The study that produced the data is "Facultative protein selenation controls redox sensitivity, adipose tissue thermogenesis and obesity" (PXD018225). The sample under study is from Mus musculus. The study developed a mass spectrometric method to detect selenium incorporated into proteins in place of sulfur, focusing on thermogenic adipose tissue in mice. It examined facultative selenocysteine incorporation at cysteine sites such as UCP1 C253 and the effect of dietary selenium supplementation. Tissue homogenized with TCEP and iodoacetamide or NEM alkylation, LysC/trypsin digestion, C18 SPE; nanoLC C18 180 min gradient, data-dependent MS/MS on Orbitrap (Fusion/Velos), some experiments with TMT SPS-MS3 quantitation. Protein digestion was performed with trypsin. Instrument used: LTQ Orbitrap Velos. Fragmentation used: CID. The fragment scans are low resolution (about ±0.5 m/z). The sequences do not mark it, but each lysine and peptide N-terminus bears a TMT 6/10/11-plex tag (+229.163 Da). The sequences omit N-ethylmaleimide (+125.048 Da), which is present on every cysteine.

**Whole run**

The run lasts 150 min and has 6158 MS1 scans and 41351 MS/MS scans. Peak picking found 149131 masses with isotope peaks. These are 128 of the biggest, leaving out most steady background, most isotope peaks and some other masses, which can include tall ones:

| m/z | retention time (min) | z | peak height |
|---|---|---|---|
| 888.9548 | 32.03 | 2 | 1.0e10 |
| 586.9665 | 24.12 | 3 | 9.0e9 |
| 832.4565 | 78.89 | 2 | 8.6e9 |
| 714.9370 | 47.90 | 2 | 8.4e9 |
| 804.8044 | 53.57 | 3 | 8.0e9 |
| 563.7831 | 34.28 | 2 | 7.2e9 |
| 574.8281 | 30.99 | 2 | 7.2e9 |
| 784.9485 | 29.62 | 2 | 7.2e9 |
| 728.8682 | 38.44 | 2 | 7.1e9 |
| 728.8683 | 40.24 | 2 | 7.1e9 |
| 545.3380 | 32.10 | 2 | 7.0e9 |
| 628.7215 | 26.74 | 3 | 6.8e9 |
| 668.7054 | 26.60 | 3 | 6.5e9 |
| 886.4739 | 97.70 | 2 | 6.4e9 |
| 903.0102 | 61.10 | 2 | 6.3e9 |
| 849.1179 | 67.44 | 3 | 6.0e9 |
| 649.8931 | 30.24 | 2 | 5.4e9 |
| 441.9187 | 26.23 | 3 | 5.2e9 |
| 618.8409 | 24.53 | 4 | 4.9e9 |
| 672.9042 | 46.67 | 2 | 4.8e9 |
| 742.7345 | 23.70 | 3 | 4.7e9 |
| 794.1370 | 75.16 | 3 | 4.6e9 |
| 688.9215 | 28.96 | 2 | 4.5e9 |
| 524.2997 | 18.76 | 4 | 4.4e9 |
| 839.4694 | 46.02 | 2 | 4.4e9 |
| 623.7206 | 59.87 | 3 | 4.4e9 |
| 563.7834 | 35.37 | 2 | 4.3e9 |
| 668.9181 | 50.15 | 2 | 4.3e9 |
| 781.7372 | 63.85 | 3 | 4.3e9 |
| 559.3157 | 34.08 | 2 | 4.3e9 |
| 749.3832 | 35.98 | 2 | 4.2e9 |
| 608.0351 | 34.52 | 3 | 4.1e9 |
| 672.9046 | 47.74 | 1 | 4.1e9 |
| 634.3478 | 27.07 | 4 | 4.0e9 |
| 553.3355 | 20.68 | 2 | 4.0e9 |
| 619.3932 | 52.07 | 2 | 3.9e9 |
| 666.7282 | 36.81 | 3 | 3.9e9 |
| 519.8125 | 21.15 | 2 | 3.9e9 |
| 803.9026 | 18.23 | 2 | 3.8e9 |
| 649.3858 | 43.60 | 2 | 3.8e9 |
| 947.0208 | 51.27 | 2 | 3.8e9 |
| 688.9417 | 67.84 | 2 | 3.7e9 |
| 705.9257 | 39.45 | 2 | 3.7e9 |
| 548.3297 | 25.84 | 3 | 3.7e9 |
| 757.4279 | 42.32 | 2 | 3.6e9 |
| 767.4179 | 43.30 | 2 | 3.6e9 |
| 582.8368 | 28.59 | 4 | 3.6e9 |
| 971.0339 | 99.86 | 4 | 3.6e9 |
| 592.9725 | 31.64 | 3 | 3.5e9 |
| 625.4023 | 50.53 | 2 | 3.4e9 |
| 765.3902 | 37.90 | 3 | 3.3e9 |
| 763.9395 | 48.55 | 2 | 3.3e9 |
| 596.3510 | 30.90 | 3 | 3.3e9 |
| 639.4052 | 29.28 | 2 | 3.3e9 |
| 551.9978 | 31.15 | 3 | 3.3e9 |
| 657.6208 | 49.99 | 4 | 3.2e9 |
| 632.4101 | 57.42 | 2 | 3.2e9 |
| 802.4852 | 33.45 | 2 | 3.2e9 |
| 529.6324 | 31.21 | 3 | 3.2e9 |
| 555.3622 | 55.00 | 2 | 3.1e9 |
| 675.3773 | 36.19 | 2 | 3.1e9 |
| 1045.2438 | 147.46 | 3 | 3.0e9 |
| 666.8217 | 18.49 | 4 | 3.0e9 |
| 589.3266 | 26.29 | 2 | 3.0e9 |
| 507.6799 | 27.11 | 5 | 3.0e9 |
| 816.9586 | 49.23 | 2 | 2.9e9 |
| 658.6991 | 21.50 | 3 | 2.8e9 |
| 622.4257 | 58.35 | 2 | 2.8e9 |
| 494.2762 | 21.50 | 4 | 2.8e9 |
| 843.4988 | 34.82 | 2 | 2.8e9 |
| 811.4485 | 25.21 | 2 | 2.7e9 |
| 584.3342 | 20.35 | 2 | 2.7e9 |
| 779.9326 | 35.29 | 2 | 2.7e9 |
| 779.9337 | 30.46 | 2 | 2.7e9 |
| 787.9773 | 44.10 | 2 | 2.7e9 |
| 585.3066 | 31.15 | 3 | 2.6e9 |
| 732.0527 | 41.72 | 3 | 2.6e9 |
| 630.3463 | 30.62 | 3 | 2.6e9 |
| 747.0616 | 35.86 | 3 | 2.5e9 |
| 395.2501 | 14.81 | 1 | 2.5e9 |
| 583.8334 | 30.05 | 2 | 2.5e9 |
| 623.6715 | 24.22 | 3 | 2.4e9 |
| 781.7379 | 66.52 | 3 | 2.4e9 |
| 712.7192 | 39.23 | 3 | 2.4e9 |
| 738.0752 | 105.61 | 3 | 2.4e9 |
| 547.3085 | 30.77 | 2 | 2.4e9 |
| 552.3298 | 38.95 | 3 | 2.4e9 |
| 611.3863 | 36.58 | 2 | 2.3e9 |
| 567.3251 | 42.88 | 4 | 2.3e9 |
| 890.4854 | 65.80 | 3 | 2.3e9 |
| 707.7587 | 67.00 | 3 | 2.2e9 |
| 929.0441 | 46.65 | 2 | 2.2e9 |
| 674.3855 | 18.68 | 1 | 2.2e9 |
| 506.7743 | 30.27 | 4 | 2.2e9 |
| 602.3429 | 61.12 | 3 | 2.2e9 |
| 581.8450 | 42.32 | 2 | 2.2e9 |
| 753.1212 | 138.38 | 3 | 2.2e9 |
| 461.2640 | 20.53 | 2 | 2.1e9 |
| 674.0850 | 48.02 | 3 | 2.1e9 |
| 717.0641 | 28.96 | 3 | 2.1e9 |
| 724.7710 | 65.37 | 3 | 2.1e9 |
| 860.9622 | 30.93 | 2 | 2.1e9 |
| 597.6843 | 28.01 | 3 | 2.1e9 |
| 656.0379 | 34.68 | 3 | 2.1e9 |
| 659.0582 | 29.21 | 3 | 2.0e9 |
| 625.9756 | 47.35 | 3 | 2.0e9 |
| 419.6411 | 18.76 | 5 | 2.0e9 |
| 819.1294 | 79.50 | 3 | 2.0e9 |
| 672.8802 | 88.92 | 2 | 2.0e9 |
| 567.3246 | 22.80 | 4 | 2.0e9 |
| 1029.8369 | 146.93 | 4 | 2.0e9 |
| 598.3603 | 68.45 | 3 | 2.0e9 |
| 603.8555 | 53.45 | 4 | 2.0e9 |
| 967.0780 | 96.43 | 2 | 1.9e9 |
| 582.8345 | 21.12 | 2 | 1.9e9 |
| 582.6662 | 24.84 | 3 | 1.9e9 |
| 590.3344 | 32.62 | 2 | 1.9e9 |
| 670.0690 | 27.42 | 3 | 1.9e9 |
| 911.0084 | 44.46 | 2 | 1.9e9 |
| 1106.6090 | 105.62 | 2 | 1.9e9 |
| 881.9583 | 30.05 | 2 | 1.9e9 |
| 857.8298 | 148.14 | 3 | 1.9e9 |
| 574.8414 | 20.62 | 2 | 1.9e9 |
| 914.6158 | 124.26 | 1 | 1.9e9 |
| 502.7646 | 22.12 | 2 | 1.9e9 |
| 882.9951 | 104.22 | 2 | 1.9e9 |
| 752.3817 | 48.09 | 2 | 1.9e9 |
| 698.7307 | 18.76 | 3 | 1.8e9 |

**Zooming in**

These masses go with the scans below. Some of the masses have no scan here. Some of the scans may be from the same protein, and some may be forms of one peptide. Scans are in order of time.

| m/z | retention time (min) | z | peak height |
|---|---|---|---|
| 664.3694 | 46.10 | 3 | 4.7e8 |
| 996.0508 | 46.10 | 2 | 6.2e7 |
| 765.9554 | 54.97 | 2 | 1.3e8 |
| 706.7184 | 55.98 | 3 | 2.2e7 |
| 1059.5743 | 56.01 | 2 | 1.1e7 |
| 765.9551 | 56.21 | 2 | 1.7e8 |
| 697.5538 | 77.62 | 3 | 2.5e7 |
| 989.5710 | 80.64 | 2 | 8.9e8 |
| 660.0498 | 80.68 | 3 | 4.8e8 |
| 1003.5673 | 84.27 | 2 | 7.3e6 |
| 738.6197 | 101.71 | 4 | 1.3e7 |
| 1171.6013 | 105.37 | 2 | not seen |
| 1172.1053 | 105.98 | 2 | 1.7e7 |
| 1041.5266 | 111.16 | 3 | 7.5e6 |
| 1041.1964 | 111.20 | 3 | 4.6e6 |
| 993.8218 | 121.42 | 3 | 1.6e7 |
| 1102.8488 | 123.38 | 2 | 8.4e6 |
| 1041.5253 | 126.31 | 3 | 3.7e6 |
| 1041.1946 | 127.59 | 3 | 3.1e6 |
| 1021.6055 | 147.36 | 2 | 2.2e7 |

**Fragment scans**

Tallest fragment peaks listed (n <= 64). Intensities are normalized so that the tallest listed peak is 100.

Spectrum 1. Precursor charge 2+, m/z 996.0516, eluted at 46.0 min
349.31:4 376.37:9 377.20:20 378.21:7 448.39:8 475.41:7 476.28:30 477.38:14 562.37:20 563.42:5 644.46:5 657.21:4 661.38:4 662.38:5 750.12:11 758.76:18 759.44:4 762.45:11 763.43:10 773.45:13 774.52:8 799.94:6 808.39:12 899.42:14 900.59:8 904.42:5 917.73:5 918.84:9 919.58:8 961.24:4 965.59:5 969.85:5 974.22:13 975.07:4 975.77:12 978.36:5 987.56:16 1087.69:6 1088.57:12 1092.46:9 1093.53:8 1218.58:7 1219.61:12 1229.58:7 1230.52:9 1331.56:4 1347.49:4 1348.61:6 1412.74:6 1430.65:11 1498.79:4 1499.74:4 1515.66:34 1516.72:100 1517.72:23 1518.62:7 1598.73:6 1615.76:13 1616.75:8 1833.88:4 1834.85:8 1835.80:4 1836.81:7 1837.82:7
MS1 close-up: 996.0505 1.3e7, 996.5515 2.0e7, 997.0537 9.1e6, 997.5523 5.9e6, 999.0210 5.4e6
Labelled peaks: y1+ 376.37 | y2+ 475.41 | y3+ 562.37 | y4+ 661.38 | y5+ 762.45 | y6+ 899.42 | y8+ 1087.69 | y9+ 1218.58 | y12+ 1515.66 | b1+ 377.20 | b2+ 476.28 | b5+ 773.45 | b6+ 904.42 | b8+ 1092.46 | b9+ 1229.58 | b12+ 1516.72 | b13+ 1615.76 | b13-NH3+ 1598.73 | a1+ 349.31 | a2+ 448.39 | b12++ or y12++ 758.76 | b13++ or y13++ 808.39 | b1+ isotope 378.21 | y3+ isotope 563.42 | b5+ isotope 774.52 | y6+ isotope 900.59 | b12+ isotope 1517.72 | b13+ isotope 1616.75
Interpretation: FVPAEMGMHTVSVK (very strong)
Protein: Filamin-A (Flna, Q8BTM8)

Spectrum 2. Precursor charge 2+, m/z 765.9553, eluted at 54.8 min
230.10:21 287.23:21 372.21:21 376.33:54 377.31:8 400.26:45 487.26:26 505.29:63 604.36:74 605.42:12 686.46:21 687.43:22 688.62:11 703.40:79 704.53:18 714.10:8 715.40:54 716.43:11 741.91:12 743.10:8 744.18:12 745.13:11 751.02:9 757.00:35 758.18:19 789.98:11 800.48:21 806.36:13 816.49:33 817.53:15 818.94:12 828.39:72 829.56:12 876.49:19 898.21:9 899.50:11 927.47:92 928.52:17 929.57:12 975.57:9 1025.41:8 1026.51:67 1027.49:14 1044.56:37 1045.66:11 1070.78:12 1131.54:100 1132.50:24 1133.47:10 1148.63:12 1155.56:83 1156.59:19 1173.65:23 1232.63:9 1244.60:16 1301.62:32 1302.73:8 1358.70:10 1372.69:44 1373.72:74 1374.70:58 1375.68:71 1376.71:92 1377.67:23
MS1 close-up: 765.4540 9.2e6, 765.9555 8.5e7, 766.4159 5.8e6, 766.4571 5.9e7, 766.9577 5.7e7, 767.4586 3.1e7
Labelled peaks: y1+ 376.33 | y2+ 505.29 | y3+ 604.36 | y4+ 703.40 | y5+ 816.49 | y6+ 1044.56 | y7+ 1131.54 | y8+ 1244.60 | b1+ 287.23 | b2+ 400.26 | b3+ 487.26 | b4+ 715.40 | b5+ 828.39 | b6+ 927.47 | b7+ 1026.51 | b8+ 1155.56 | a2+ 372.21 | a6+ 899.50 | precursor-H2O++ 757.00 | y1+ isotope 377.31 | y3+ isotope 605.42 | y4+ isotope 704.53 | b4+ isotope 716.43 | y5+ isotope 817.53 | b5+ isotope 829.56 | b6+ isotope 928.52 | y6+ isotope 1045.66 | y7+ isotope 1132.50 | b8+ isotope 1156.59
Interpretation: GISCIVVEK (very strong)
Protein: Isobutyryl-CoA dehydrogenase, mitochondrial (Acad8, Q9D7B6)

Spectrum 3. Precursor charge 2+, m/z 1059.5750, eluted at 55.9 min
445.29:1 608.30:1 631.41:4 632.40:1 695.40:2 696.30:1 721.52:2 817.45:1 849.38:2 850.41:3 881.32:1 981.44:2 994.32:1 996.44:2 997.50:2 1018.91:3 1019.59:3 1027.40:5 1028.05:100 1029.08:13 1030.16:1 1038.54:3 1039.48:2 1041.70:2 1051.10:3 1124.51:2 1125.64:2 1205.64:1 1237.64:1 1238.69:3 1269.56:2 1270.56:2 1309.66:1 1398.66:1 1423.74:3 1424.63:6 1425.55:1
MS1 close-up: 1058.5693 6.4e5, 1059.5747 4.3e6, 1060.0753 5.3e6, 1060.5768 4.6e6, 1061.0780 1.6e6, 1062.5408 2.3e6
Labelled peaks: y4+ 695.40 | b5+ 849.38 | b6+ 996.44 | b7+ 1124.51 | b8+ 1237.64 | b10+ 1423.74 | y4+ isotope 696.30 | b6+ isotope 997.50
Interpretation: SQYLQFQLADM(ox)ATK (strong)
Protein: Isobutyryl-CoA dehydrogenase, mitochondrial (Acad8, Q9D7B6)

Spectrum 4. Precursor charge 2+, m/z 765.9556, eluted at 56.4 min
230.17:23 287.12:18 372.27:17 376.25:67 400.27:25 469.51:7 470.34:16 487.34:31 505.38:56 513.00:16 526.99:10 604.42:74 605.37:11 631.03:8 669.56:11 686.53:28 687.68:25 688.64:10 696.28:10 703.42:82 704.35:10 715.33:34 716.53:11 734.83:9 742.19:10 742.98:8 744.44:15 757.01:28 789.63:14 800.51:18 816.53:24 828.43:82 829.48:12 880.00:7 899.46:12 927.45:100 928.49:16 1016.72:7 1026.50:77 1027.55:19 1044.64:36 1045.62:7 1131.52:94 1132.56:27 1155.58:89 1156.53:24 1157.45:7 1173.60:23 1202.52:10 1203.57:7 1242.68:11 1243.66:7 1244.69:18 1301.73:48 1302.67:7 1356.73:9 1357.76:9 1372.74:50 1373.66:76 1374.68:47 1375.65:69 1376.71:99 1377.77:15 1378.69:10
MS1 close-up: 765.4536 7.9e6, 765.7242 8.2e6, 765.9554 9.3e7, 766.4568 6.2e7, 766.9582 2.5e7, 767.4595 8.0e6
Same precursor as scan 2, but 2 min later. Recurring here: that scan's y1+, y2+, y3+, y4+, y5+, y6+, y7+ and y8+.
Labelled peaks: y1+ 376.25 | y2+ 505.38 | y3+ 604.42 | y4+ 703.42 | y5+ 816.53 | y6+ 1044.64 | y7+ 1131.52 | y8+ 1244.69 | b1+ 287.12 | b2+ 400.27 | b3+ 487.34 | b4+ 715.33 | b5+ 828.43 | b6+ 927.45 | b7+ 1026.50 | b8+ 1155.58 | a2+ 372.27 | a6+ 899.46 | precursor-H2O++ 757.01 | y3+ isotope 605.37 | y4+ isotope 704.35 | b4+ isotope 716.53 | b5+ isotope 829.48 | b6+ isotope 928.49 | y6+ isotope 1045.62 | y7+ isotope 1132.56 | b8+ isotope 1156.53
Interpretation: GISCIVVEK (very strong)
Protein: Isobutyryl-CoA dehydrogenase, mitochondrial (Acad8, Q9D7B6)

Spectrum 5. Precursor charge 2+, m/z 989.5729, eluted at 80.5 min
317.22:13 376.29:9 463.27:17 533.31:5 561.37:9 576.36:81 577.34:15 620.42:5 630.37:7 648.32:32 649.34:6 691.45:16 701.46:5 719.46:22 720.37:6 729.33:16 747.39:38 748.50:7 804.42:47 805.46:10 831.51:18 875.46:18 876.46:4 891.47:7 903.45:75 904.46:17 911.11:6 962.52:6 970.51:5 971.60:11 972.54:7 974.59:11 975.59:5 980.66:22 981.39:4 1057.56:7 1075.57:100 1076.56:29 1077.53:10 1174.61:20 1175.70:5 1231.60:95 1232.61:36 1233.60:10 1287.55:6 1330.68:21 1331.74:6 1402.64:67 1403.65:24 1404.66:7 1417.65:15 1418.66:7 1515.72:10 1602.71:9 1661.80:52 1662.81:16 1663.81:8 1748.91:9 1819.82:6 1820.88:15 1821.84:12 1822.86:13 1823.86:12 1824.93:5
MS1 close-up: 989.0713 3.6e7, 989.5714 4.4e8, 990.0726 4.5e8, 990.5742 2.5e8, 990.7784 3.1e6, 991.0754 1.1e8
Labelled peaks: y1+ 376.29 | y2+ 463.27 | y3+ 576.36 | y4+ 691.45 | y6+ 891.47 | y8+ 1075.57 | y10+ 1231.60 | y11+ 1330.68 | y12+ 1417.65 | y14+ 1661.80 | y14++ 831.51 | b1+ 317.22 | b3+ 561.37 | b4+ 648.32 | b5+ 747.39 | b7+ 903.45 | b11+ 1287.55 | b12+ 1402.64 | b13+ 1515.72 | b14+ 1602.71 | y7-H2O+ 970.51 | y7-NH3+ 971.60 | y8-H2O+ 1057.56 | b4-H2O+ 630.37 | b5-H2O+ 729.33 | a3+ 533.31 | a4+ 620.42 | a5+ 719.46 | a7+ 875.46 | a8+ 962.52 | y5+ or b6+ 804.42 | y9+ or b10+ 1174.61 | precursor-H2O++ 980.66 | y3+ isotope 577.34 | b4+ isotope 649.34 | b5+ isotope 748.50 | b7+ isotope 904.46 | y8+ isotope 1076.56 | y10+ isotope 1232.61 | y11+ isotope 1331.74 | b12+ isotope 1403.65 | y12+ isotope 1418.66 | y14+ isotope 1662.81
Interpretation: SPFSVGVSPSLDLSK (very strong)
Protein: Filamin-A (Flna, Q8BTM8)

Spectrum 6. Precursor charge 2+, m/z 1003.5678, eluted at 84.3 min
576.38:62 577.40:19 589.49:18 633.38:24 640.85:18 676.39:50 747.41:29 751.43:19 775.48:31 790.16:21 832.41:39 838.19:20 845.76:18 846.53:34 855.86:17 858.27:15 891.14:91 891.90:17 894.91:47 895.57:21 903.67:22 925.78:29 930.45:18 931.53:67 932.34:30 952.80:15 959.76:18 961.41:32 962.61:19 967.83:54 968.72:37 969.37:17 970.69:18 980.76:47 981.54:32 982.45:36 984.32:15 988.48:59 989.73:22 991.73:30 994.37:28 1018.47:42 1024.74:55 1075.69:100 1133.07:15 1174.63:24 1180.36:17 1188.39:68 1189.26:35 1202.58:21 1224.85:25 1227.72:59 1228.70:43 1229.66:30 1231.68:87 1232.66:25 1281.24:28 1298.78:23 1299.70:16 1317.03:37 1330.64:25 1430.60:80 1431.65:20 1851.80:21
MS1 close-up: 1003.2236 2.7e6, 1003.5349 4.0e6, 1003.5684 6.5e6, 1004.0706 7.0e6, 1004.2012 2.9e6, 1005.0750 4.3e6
Against scan 5, the neutral mass is about 27.99 Da heavier. Shared peaks include that scan's y3+, y8+, y10+ and y11+. Moved by the same mass: that scan's b3+ to 589.49, b4+ to 676.39, b5+ to 775.48, b7+ to 931.53, b12+ to 1430.60.
Labelled peaks: y3+ 576.38 | y7+ 988.48 | y8+ 1075.69 | y9+ 1174.63 | y10+ 1231.68 | y11+ 1330.64 | b3+ 589.49 | b4+ 676.39 | b5+ 775.48 | b6+ 832.41 | b7+ 931.53 | b8+ 1018.47 | b10+ 1202.58 | b12+ 1430.60 | a5+ 747.41 | precursor-H2O++ 994.37 | y3+ isotope 577.40 | b7+ isotope 932.34 | y10+ isotope 1232.66 | b12+ isotope 1431.65
Interpretation: S(fo)PFSVGVSPSLDLSK (weak); alternatively SPFS(fo)VGVSPSLDLSK (very weak)
Protein: Filamin-A (Flna, Q8BTM8)

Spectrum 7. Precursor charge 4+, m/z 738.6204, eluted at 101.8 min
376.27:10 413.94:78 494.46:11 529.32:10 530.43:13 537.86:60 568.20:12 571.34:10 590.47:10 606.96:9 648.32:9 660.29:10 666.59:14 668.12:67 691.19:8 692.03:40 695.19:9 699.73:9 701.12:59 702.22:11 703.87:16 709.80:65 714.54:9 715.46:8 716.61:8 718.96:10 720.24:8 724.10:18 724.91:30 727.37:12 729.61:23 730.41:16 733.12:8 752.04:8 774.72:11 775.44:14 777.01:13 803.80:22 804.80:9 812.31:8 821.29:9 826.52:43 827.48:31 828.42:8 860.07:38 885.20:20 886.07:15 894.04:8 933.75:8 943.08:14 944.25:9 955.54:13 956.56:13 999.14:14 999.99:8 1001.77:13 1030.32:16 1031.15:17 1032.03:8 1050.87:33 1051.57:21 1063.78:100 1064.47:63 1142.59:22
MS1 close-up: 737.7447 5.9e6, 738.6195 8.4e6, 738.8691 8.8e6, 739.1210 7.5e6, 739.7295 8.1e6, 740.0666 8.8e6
Labelled peaks: y7+ 729.61 | y8+ 826.52 | y8++ 413.94 | y9+ 955.54 | b7++ 494.46 | b10++ 668.12 | b13++ 803.80 | b14++ 885.20 | b15++ 999.14 | b16++ 1063.78
Interpretation: HGGEDYVFSLLTGYCEPPTGVSLR (very strong)
Protein: Cytochrome c1, heme protein, mitochondrial (Cyc1, Q9D0M3)

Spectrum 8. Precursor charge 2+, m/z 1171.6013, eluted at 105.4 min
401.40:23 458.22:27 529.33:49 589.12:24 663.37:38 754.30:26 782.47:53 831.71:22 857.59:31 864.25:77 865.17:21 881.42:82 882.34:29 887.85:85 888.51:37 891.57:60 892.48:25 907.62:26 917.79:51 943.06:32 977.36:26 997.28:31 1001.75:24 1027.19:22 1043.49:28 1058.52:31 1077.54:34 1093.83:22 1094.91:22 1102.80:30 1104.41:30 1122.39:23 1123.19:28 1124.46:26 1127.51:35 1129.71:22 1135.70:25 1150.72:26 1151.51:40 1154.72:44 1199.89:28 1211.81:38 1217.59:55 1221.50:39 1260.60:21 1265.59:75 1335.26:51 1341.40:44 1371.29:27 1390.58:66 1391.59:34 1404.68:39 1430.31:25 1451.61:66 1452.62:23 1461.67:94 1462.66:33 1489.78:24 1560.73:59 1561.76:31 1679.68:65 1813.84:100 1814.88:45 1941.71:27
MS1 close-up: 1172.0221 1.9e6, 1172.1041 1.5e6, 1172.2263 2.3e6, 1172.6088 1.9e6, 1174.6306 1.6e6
Labelled peaks: y3+ 401.40 | y5+ 663.37 | y7+ 891.57 | y9+ 1077.54 | y12+ 1404.68 | y13+ 1461.67 | y14+ 1560.73 | y17+ 1813.84 | y17++ 907.62 | y18++ 943.06 | b1+ 458.22 | b2+ 529.33 | b5+ 782.47 | b6+ 881.42 | b10+ 1265.59 | b12+ 1451.61 | b14+ 1679.68 | a5+ 754.30 | b6+ isotope 882.34 | y7+ isotope 892.48 | b12+ isotope 1452.62 | y13+ isotope 1462.66 | y14+ isotope 1561.76 | y17+ isotope 1814.88
Interpretation: CAPGVVGPTEADIDFDIIR (very strong)
Protein: Filamin-A (Flna, Q8BTM8)

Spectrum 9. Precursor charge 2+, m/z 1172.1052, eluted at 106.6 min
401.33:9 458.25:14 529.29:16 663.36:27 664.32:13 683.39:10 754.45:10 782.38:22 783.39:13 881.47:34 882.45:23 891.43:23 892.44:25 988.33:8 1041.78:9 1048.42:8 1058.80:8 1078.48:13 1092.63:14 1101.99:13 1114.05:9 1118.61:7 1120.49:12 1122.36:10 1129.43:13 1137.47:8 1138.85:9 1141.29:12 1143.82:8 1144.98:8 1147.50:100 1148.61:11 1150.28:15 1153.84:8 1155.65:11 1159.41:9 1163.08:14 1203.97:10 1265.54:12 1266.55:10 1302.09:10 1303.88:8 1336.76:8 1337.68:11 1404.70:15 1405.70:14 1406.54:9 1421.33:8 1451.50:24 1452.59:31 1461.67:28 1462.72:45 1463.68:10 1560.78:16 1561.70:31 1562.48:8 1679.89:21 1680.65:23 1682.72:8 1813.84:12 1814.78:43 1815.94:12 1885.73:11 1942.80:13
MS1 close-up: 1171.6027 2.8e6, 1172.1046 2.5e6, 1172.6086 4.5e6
Labelled peaks: y3+ 401.33 | y5+ 663.36 | y7+ 891.43 | y12+ 1404.70 | y13+ 1461.67 | y14+ 1560.78 | y17+ 1813.84 | b1+ 458.25 | b2+ 529.29 | b4+ 683.39 | b5+ 782.38 | b6+ 881.47 | b10+ 1265.54 | b11+ 1336.76 | b14+ 1679.89 | b9-H2O+ 1118.61 | a5+ 754.45 | y5+ isotope 664.32 | b5+ isotope 783.39 | b6+ isotope 882.45 | b10+ isotope 1266.55 | y12+ isotope 1405.70
Interpretation: CAPGVVGPTEADIDFDIIR selected as M+1 (very strong)
Protein: Filamin-A (Flna, Q8BTM8)

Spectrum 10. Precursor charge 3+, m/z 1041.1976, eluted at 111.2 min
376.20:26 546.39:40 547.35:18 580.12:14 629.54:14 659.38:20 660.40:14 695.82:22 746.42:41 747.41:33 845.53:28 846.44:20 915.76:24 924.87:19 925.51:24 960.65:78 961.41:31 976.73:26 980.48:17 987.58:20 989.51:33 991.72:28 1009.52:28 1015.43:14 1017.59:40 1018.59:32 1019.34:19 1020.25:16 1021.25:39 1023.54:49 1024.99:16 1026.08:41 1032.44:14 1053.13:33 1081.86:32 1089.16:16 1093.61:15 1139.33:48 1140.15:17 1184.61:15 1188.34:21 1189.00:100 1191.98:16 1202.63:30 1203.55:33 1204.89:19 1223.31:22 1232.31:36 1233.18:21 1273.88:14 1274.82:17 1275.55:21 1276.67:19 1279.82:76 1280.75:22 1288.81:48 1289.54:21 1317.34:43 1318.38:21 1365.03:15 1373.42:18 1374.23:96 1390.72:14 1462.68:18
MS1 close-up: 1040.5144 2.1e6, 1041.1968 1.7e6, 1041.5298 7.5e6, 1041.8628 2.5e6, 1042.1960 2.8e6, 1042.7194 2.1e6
Labelled peaks: y1+ 376.20 | y3+ 546.39 | y4+ 659.38 | y5+ 746.42 | y6+ 845.53 | y8+ 1017.59 | y10+ 1202.63 | b9+ 1275.55 | b10+ 1390.72 | b10++ 695.82 | b13++ 924.87 | b16++ 1053.13 | b17++ 1081.86 | b18++ 1139.33 | b19++ 1189.00 | b20++ 1232.31 | b21++ 1288.81 | b22++ 1317.34 | y10-H2O+ 1184.61 | y7+ or b14++ 960.65 | y3+ isotope 547.35 | y8+ isotope 1018.59 | b9+ isotope 1276.67
Interpretation: AHEPTYFTVDCTEAGQGDVSIGIK (very strong)
Protein: Filamin-A (Flna, Q8BTM8)

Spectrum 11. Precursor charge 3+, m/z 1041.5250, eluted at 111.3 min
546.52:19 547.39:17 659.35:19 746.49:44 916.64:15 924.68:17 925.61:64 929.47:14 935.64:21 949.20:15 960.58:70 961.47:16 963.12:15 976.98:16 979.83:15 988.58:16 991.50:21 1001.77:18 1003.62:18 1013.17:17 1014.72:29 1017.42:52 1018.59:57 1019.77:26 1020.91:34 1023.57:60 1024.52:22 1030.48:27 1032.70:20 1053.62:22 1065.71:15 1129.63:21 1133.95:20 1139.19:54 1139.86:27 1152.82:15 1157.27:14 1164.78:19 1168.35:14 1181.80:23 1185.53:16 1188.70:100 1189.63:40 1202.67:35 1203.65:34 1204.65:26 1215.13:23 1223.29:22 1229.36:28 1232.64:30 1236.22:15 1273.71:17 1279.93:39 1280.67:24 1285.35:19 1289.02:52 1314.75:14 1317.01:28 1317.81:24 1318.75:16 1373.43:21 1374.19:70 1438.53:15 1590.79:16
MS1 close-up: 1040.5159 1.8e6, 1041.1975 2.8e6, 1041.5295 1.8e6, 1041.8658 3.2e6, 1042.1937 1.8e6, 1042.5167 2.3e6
Labelled peaks: y3+ 546.52 | y4+ 659.35 | y5+ 746.49 | y7+ 960.58 | y8+ 1017.42 | y15++ 924.68 | b16++ 1053.62 | b18++ 1139.19 | b20++ 1232.64 | b21++ 1289.02 | b23++ 1374.19 | y9-NH3+ 1129.63 | y7+ isotope 961.47
Interpretation: AHEPTYFTVDCTEAGQ(deam)GDVSIGIK (very weak); alternatively AHEPTYFTVDCTEAGQGDVSIGIK selected as M+1 (very weak)
Protein: Filamin-A (Flna, Q8BTM8), if the peptide is right

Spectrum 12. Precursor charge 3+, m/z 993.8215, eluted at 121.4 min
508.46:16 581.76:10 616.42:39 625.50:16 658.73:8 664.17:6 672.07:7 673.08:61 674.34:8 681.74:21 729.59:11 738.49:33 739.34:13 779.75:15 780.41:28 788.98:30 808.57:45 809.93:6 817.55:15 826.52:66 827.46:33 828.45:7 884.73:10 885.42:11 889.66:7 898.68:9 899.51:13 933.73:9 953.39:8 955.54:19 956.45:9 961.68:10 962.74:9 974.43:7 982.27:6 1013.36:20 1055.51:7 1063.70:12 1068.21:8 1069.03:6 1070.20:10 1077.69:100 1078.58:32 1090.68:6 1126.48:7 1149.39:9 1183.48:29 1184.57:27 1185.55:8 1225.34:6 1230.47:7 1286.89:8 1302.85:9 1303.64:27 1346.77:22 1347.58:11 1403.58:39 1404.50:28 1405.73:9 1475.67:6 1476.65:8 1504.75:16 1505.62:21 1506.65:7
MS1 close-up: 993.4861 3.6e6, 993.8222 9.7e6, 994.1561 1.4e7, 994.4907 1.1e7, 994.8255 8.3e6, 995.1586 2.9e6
Labelled peaks: -
Interpretation: unassigned

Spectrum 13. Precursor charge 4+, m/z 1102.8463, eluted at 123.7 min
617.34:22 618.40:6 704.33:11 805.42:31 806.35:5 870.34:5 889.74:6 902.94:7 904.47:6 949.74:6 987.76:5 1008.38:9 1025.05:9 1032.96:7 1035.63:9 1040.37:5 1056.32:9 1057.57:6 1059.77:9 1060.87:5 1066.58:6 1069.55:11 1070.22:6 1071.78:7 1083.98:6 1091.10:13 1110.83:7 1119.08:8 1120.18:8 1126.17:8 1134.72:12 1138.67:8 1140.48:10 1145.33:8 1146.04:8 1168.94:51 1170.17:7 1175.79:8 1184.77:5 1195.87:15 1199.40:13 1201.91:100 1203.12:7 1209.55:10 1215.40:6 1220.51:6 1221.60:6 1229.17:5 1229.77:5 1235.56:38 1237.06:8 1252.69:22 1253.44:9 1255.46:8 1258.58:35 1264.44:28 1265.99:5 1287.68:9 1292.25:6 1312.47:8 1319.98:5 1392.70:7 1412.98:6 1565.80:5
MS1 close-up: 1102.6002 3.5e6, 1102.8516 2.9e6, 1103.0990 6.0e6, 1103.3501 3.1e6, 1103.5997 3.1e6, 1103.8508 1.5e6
Labelled peaks: y4+ 617.34 | y5+ 704.33 | y6+ 805.42 | y7+ 904.47 | y18++ 1059.77 | b19++ 1258.58 | b24+++ 1025.05 | b28+++ 1168.94 | b29+++ 1201.91 | b30+++ 1235.56 | b31+++ 1264.44 | y4+ isotope 618.40 | y6+ isotope 806.35
Interpretation: APSVANIGSHCDLSLKIPEISIQDMTAQVTSPSGK selected as M+1 (moderate); alternatively APSVAN(deam)IGSHCDLSLKIPEISIQDMTAQVTSPSGK (very weak); alternatively APSVANIGSHCDLSLKIPEISIQ(deam)DMTAQVTSPSGK (very weak)
Protein: Filamin-A (Flna, Q8BTM8)

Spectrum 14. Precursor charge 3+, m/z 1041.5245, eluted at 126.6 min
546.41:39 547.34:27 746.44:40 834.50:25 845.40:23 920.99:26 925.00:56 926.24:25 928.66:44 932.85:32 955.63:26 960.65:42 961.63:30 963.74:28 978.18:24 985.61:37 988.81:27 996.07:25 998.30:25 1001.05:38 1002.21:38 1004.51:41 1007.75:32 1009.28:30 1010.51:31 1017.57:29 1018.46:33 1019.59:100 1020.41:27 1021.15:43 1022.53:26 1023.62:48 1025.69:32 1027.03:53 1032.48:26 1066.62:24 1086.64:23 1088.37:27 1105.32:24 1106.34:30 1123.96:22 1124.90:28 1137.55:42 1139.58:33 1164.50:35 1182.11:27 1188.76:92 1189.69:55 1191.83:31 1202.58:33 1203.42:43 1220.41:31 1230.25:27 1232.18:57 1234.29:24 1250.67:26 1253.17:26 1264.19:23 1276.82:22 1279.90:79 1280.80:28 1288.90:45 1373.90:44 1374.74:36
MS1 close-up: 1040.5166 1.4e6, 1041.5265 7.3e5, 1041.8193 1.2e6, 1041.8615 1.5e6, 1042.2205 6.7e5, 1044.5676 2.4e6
Relative to scan 10, this peptide measures about 0.98 Da heavier. Recurring here: scan 10's b18++, y3+, y5+, y6+ and y8+.
Labelled peaks: y3+ 546.41 | y5+ 746.44 | y6+ 845.40 | y7+ 960.65 | y8+ 1017.57 | y20++ 1230.25 | b6+ 928.66 | b15++ 988.81 | b18++ 1139.58 | y7+ isotope 961.63
Interpretation: AHEPTYFTVDCTEAGQ(deam)GDVSIGIK (weak); alternatively AHEPTYFTVDCTEAGQGDVSIGIK selected as M+1 (very weak)
Protein: Filamin-A (Flna, Q8BTM8)

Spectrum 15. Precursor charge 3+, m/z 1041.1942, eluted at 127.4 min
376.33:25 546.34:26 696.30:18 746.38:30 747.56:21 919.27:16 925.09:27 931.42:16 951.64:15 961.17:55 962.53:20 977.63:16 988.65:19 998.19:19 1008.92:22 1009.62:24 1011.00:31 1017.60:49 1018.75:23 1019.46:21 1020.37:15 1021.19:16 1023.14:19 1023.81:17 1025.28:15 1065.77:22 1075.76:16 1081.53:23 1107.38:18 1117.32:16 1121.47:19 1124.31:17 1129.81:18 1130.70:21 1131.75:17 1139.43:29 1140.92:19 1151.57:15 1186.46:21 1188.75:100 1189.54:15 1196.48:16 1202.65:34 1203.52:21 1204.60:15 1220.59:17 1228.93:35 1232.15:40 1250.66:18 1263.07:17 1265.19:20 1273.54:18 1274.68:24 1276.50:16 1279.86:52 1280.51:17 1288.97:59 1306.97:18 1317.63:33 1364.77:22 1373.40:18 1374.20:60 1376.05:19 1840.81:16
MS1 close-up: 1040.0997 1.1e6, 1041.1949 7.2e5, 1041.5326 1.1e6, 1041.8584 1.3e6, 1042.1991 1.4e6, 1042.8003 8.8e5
Same precursor as scan 10, but 16 min later. Shared peaks include that scan's b19++, b20++, b21++, y1+, y3+, y5+, y8+ and y10+.
Labelled peaks: y1+ 376.33 | y3+ 546.34 | y5+ 746.38 | y8+ 1017.60 | y10+ 1202.65 | b10++ 696.30 | b13++ 925.09 | b17++ 1081.53 | b18++ 1139.43 | b19++ 1188.75 | b20++ 1232.15 | b21++ 1288.97 | y20-H2O++ 1220.59 | b14-H2O++ 951.64 | b23-H2O++ 1364.77 | y8+ isotope 1018.75 | y10+ isotope 1203.52
Interpretation: AHEPTYFTVDCTEAGQGDVSIGIK (very strong)
Protein: Filamin-A (Flna, Q8BTM8)

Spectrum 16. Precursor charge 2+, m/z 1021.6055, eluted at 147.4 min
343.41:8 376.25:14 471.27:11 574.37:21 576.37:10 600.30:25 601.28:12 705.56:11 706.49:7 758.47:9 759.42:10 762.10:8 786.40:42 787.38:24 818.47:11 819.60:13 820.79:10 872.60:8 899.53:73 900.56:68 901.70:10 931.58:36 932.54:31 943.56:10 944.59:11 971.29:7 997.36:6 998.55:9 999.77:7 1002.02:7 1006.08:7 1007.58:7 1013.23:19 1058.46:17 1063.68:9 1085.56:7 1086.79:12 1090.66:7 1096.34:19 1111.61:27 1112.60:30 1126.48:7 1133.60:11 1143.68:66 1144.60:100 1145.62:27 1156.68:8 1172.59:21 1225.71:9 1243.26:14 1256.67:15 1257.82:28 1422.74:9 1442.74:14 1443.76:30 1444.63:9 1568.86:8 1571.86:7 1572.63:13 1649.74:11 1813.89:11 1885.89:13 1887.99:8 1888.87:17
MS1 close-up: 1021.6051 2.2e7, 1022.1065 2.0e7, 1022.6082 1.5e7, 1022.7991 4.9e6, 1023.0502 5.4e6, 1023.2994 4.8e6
Labelled peaks: y1+ 376.25 | y3+ 576.37 | y4+ 705.56 | y5+ 818.47 | y6+ 931.58 | y8+ 1143.68 | y9+ 1256.67 | y10+ 1442.74 | y11+ 1571.86 | b1+ 343.41 | b2+ 471.27 | b3+ 600.30 | b4+ 786.40 | b5+ 899.53 | b7+ 1111.61 | a4+ 758.47 | b3+ isotope 601.28 | b4+ isotope 787.38
Interpretation: LQEWLPDLLETVK (very strong)
Protein: Conserved oligomeric Golgi complex subunit 2 (Cog2, Q921L5)

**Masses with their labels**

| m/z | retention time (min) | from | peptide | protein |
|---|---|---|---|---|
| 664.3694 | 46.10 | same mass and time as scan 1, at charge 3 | FVPAEMGMHTVSVK | Flna |
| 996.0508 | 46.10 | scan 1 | FVPAEMGMHTVSVK | Flna |
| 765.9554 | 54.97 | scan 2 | GISCIVVEK | Acad8 |
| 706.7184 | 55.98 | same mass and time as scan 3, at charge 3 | SQYLQFQLADM(ox)ATK | Acad8 |
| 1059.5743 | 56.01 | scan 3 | SQYLQFQLADM(ox)ATK | Acad8 |
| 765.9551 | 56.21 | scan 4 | GISCIVVEK | Acad8 |
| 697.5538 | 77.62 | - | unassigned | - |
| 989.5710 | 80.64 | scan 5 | SPFSVGVSPSLDLSK | Flna |
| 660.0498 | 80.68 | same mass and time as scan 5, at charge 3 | SPFSVGVSPSLDLSK | Flna |
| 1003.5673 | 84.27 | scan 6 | S(fo)PFSVGVSPSLDLSK (site uncertain) | Flna |
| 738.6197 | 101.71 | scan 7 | HGGEDYVFSLLTGYCEPPTGVSLR | Cyc1 |
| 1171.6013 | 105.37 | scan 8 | CAPGVVGPTEADIDFDIIR | Flna |
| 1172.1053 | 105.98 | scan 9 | CAPGVVGPTEADIDFDIIR selected as M+1 | Flna |
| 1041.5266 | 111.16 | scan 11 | AHEPTYFTVDCTEAGQ(deam)GDVSIGIK (only a guess) | Flna, if the peptide is right |
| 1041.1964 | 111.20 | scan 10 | AHEPTYFTVDCTEAGQGDVSIGIK | Flna |
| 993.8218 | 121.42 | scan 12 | unassigned | - |
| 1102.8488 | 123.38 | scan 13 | APSVANIGSHCDLSLKIPEISIQDMTAQVTSPSGK selected as M+1 (uncertain) | Flna |
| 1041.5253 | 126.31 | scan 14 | AHEPTYFTVDCTEAGQ(deam)GDVSIGIK (uncertain) | Flna |
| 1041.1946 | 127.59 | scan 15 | AHEPTYFTVDCTEAGQGDVSIGIK | Flna |
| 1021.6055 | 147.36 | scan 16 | LQEWLPDLLETVK | Cog2 |

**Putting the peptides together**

- Scans 1, 5, 6, 8, 9, 10, 13, 14 and 15: 5 peptides of Filamin-A (Flna, Q8BTM8). These scans cover residues 786-828, 959-973, 2150-2184 and 2202-2215 of its 2647 residues. Scan 11 may belong here too.
- Scans 2, 3 and 4: 2 peptides of Isobutyryl-CoA dehydrogenase, mitochondrial (Acad8, Q9D7B6). These scans cover residues 212-220 and 310-323 of its 413 residues.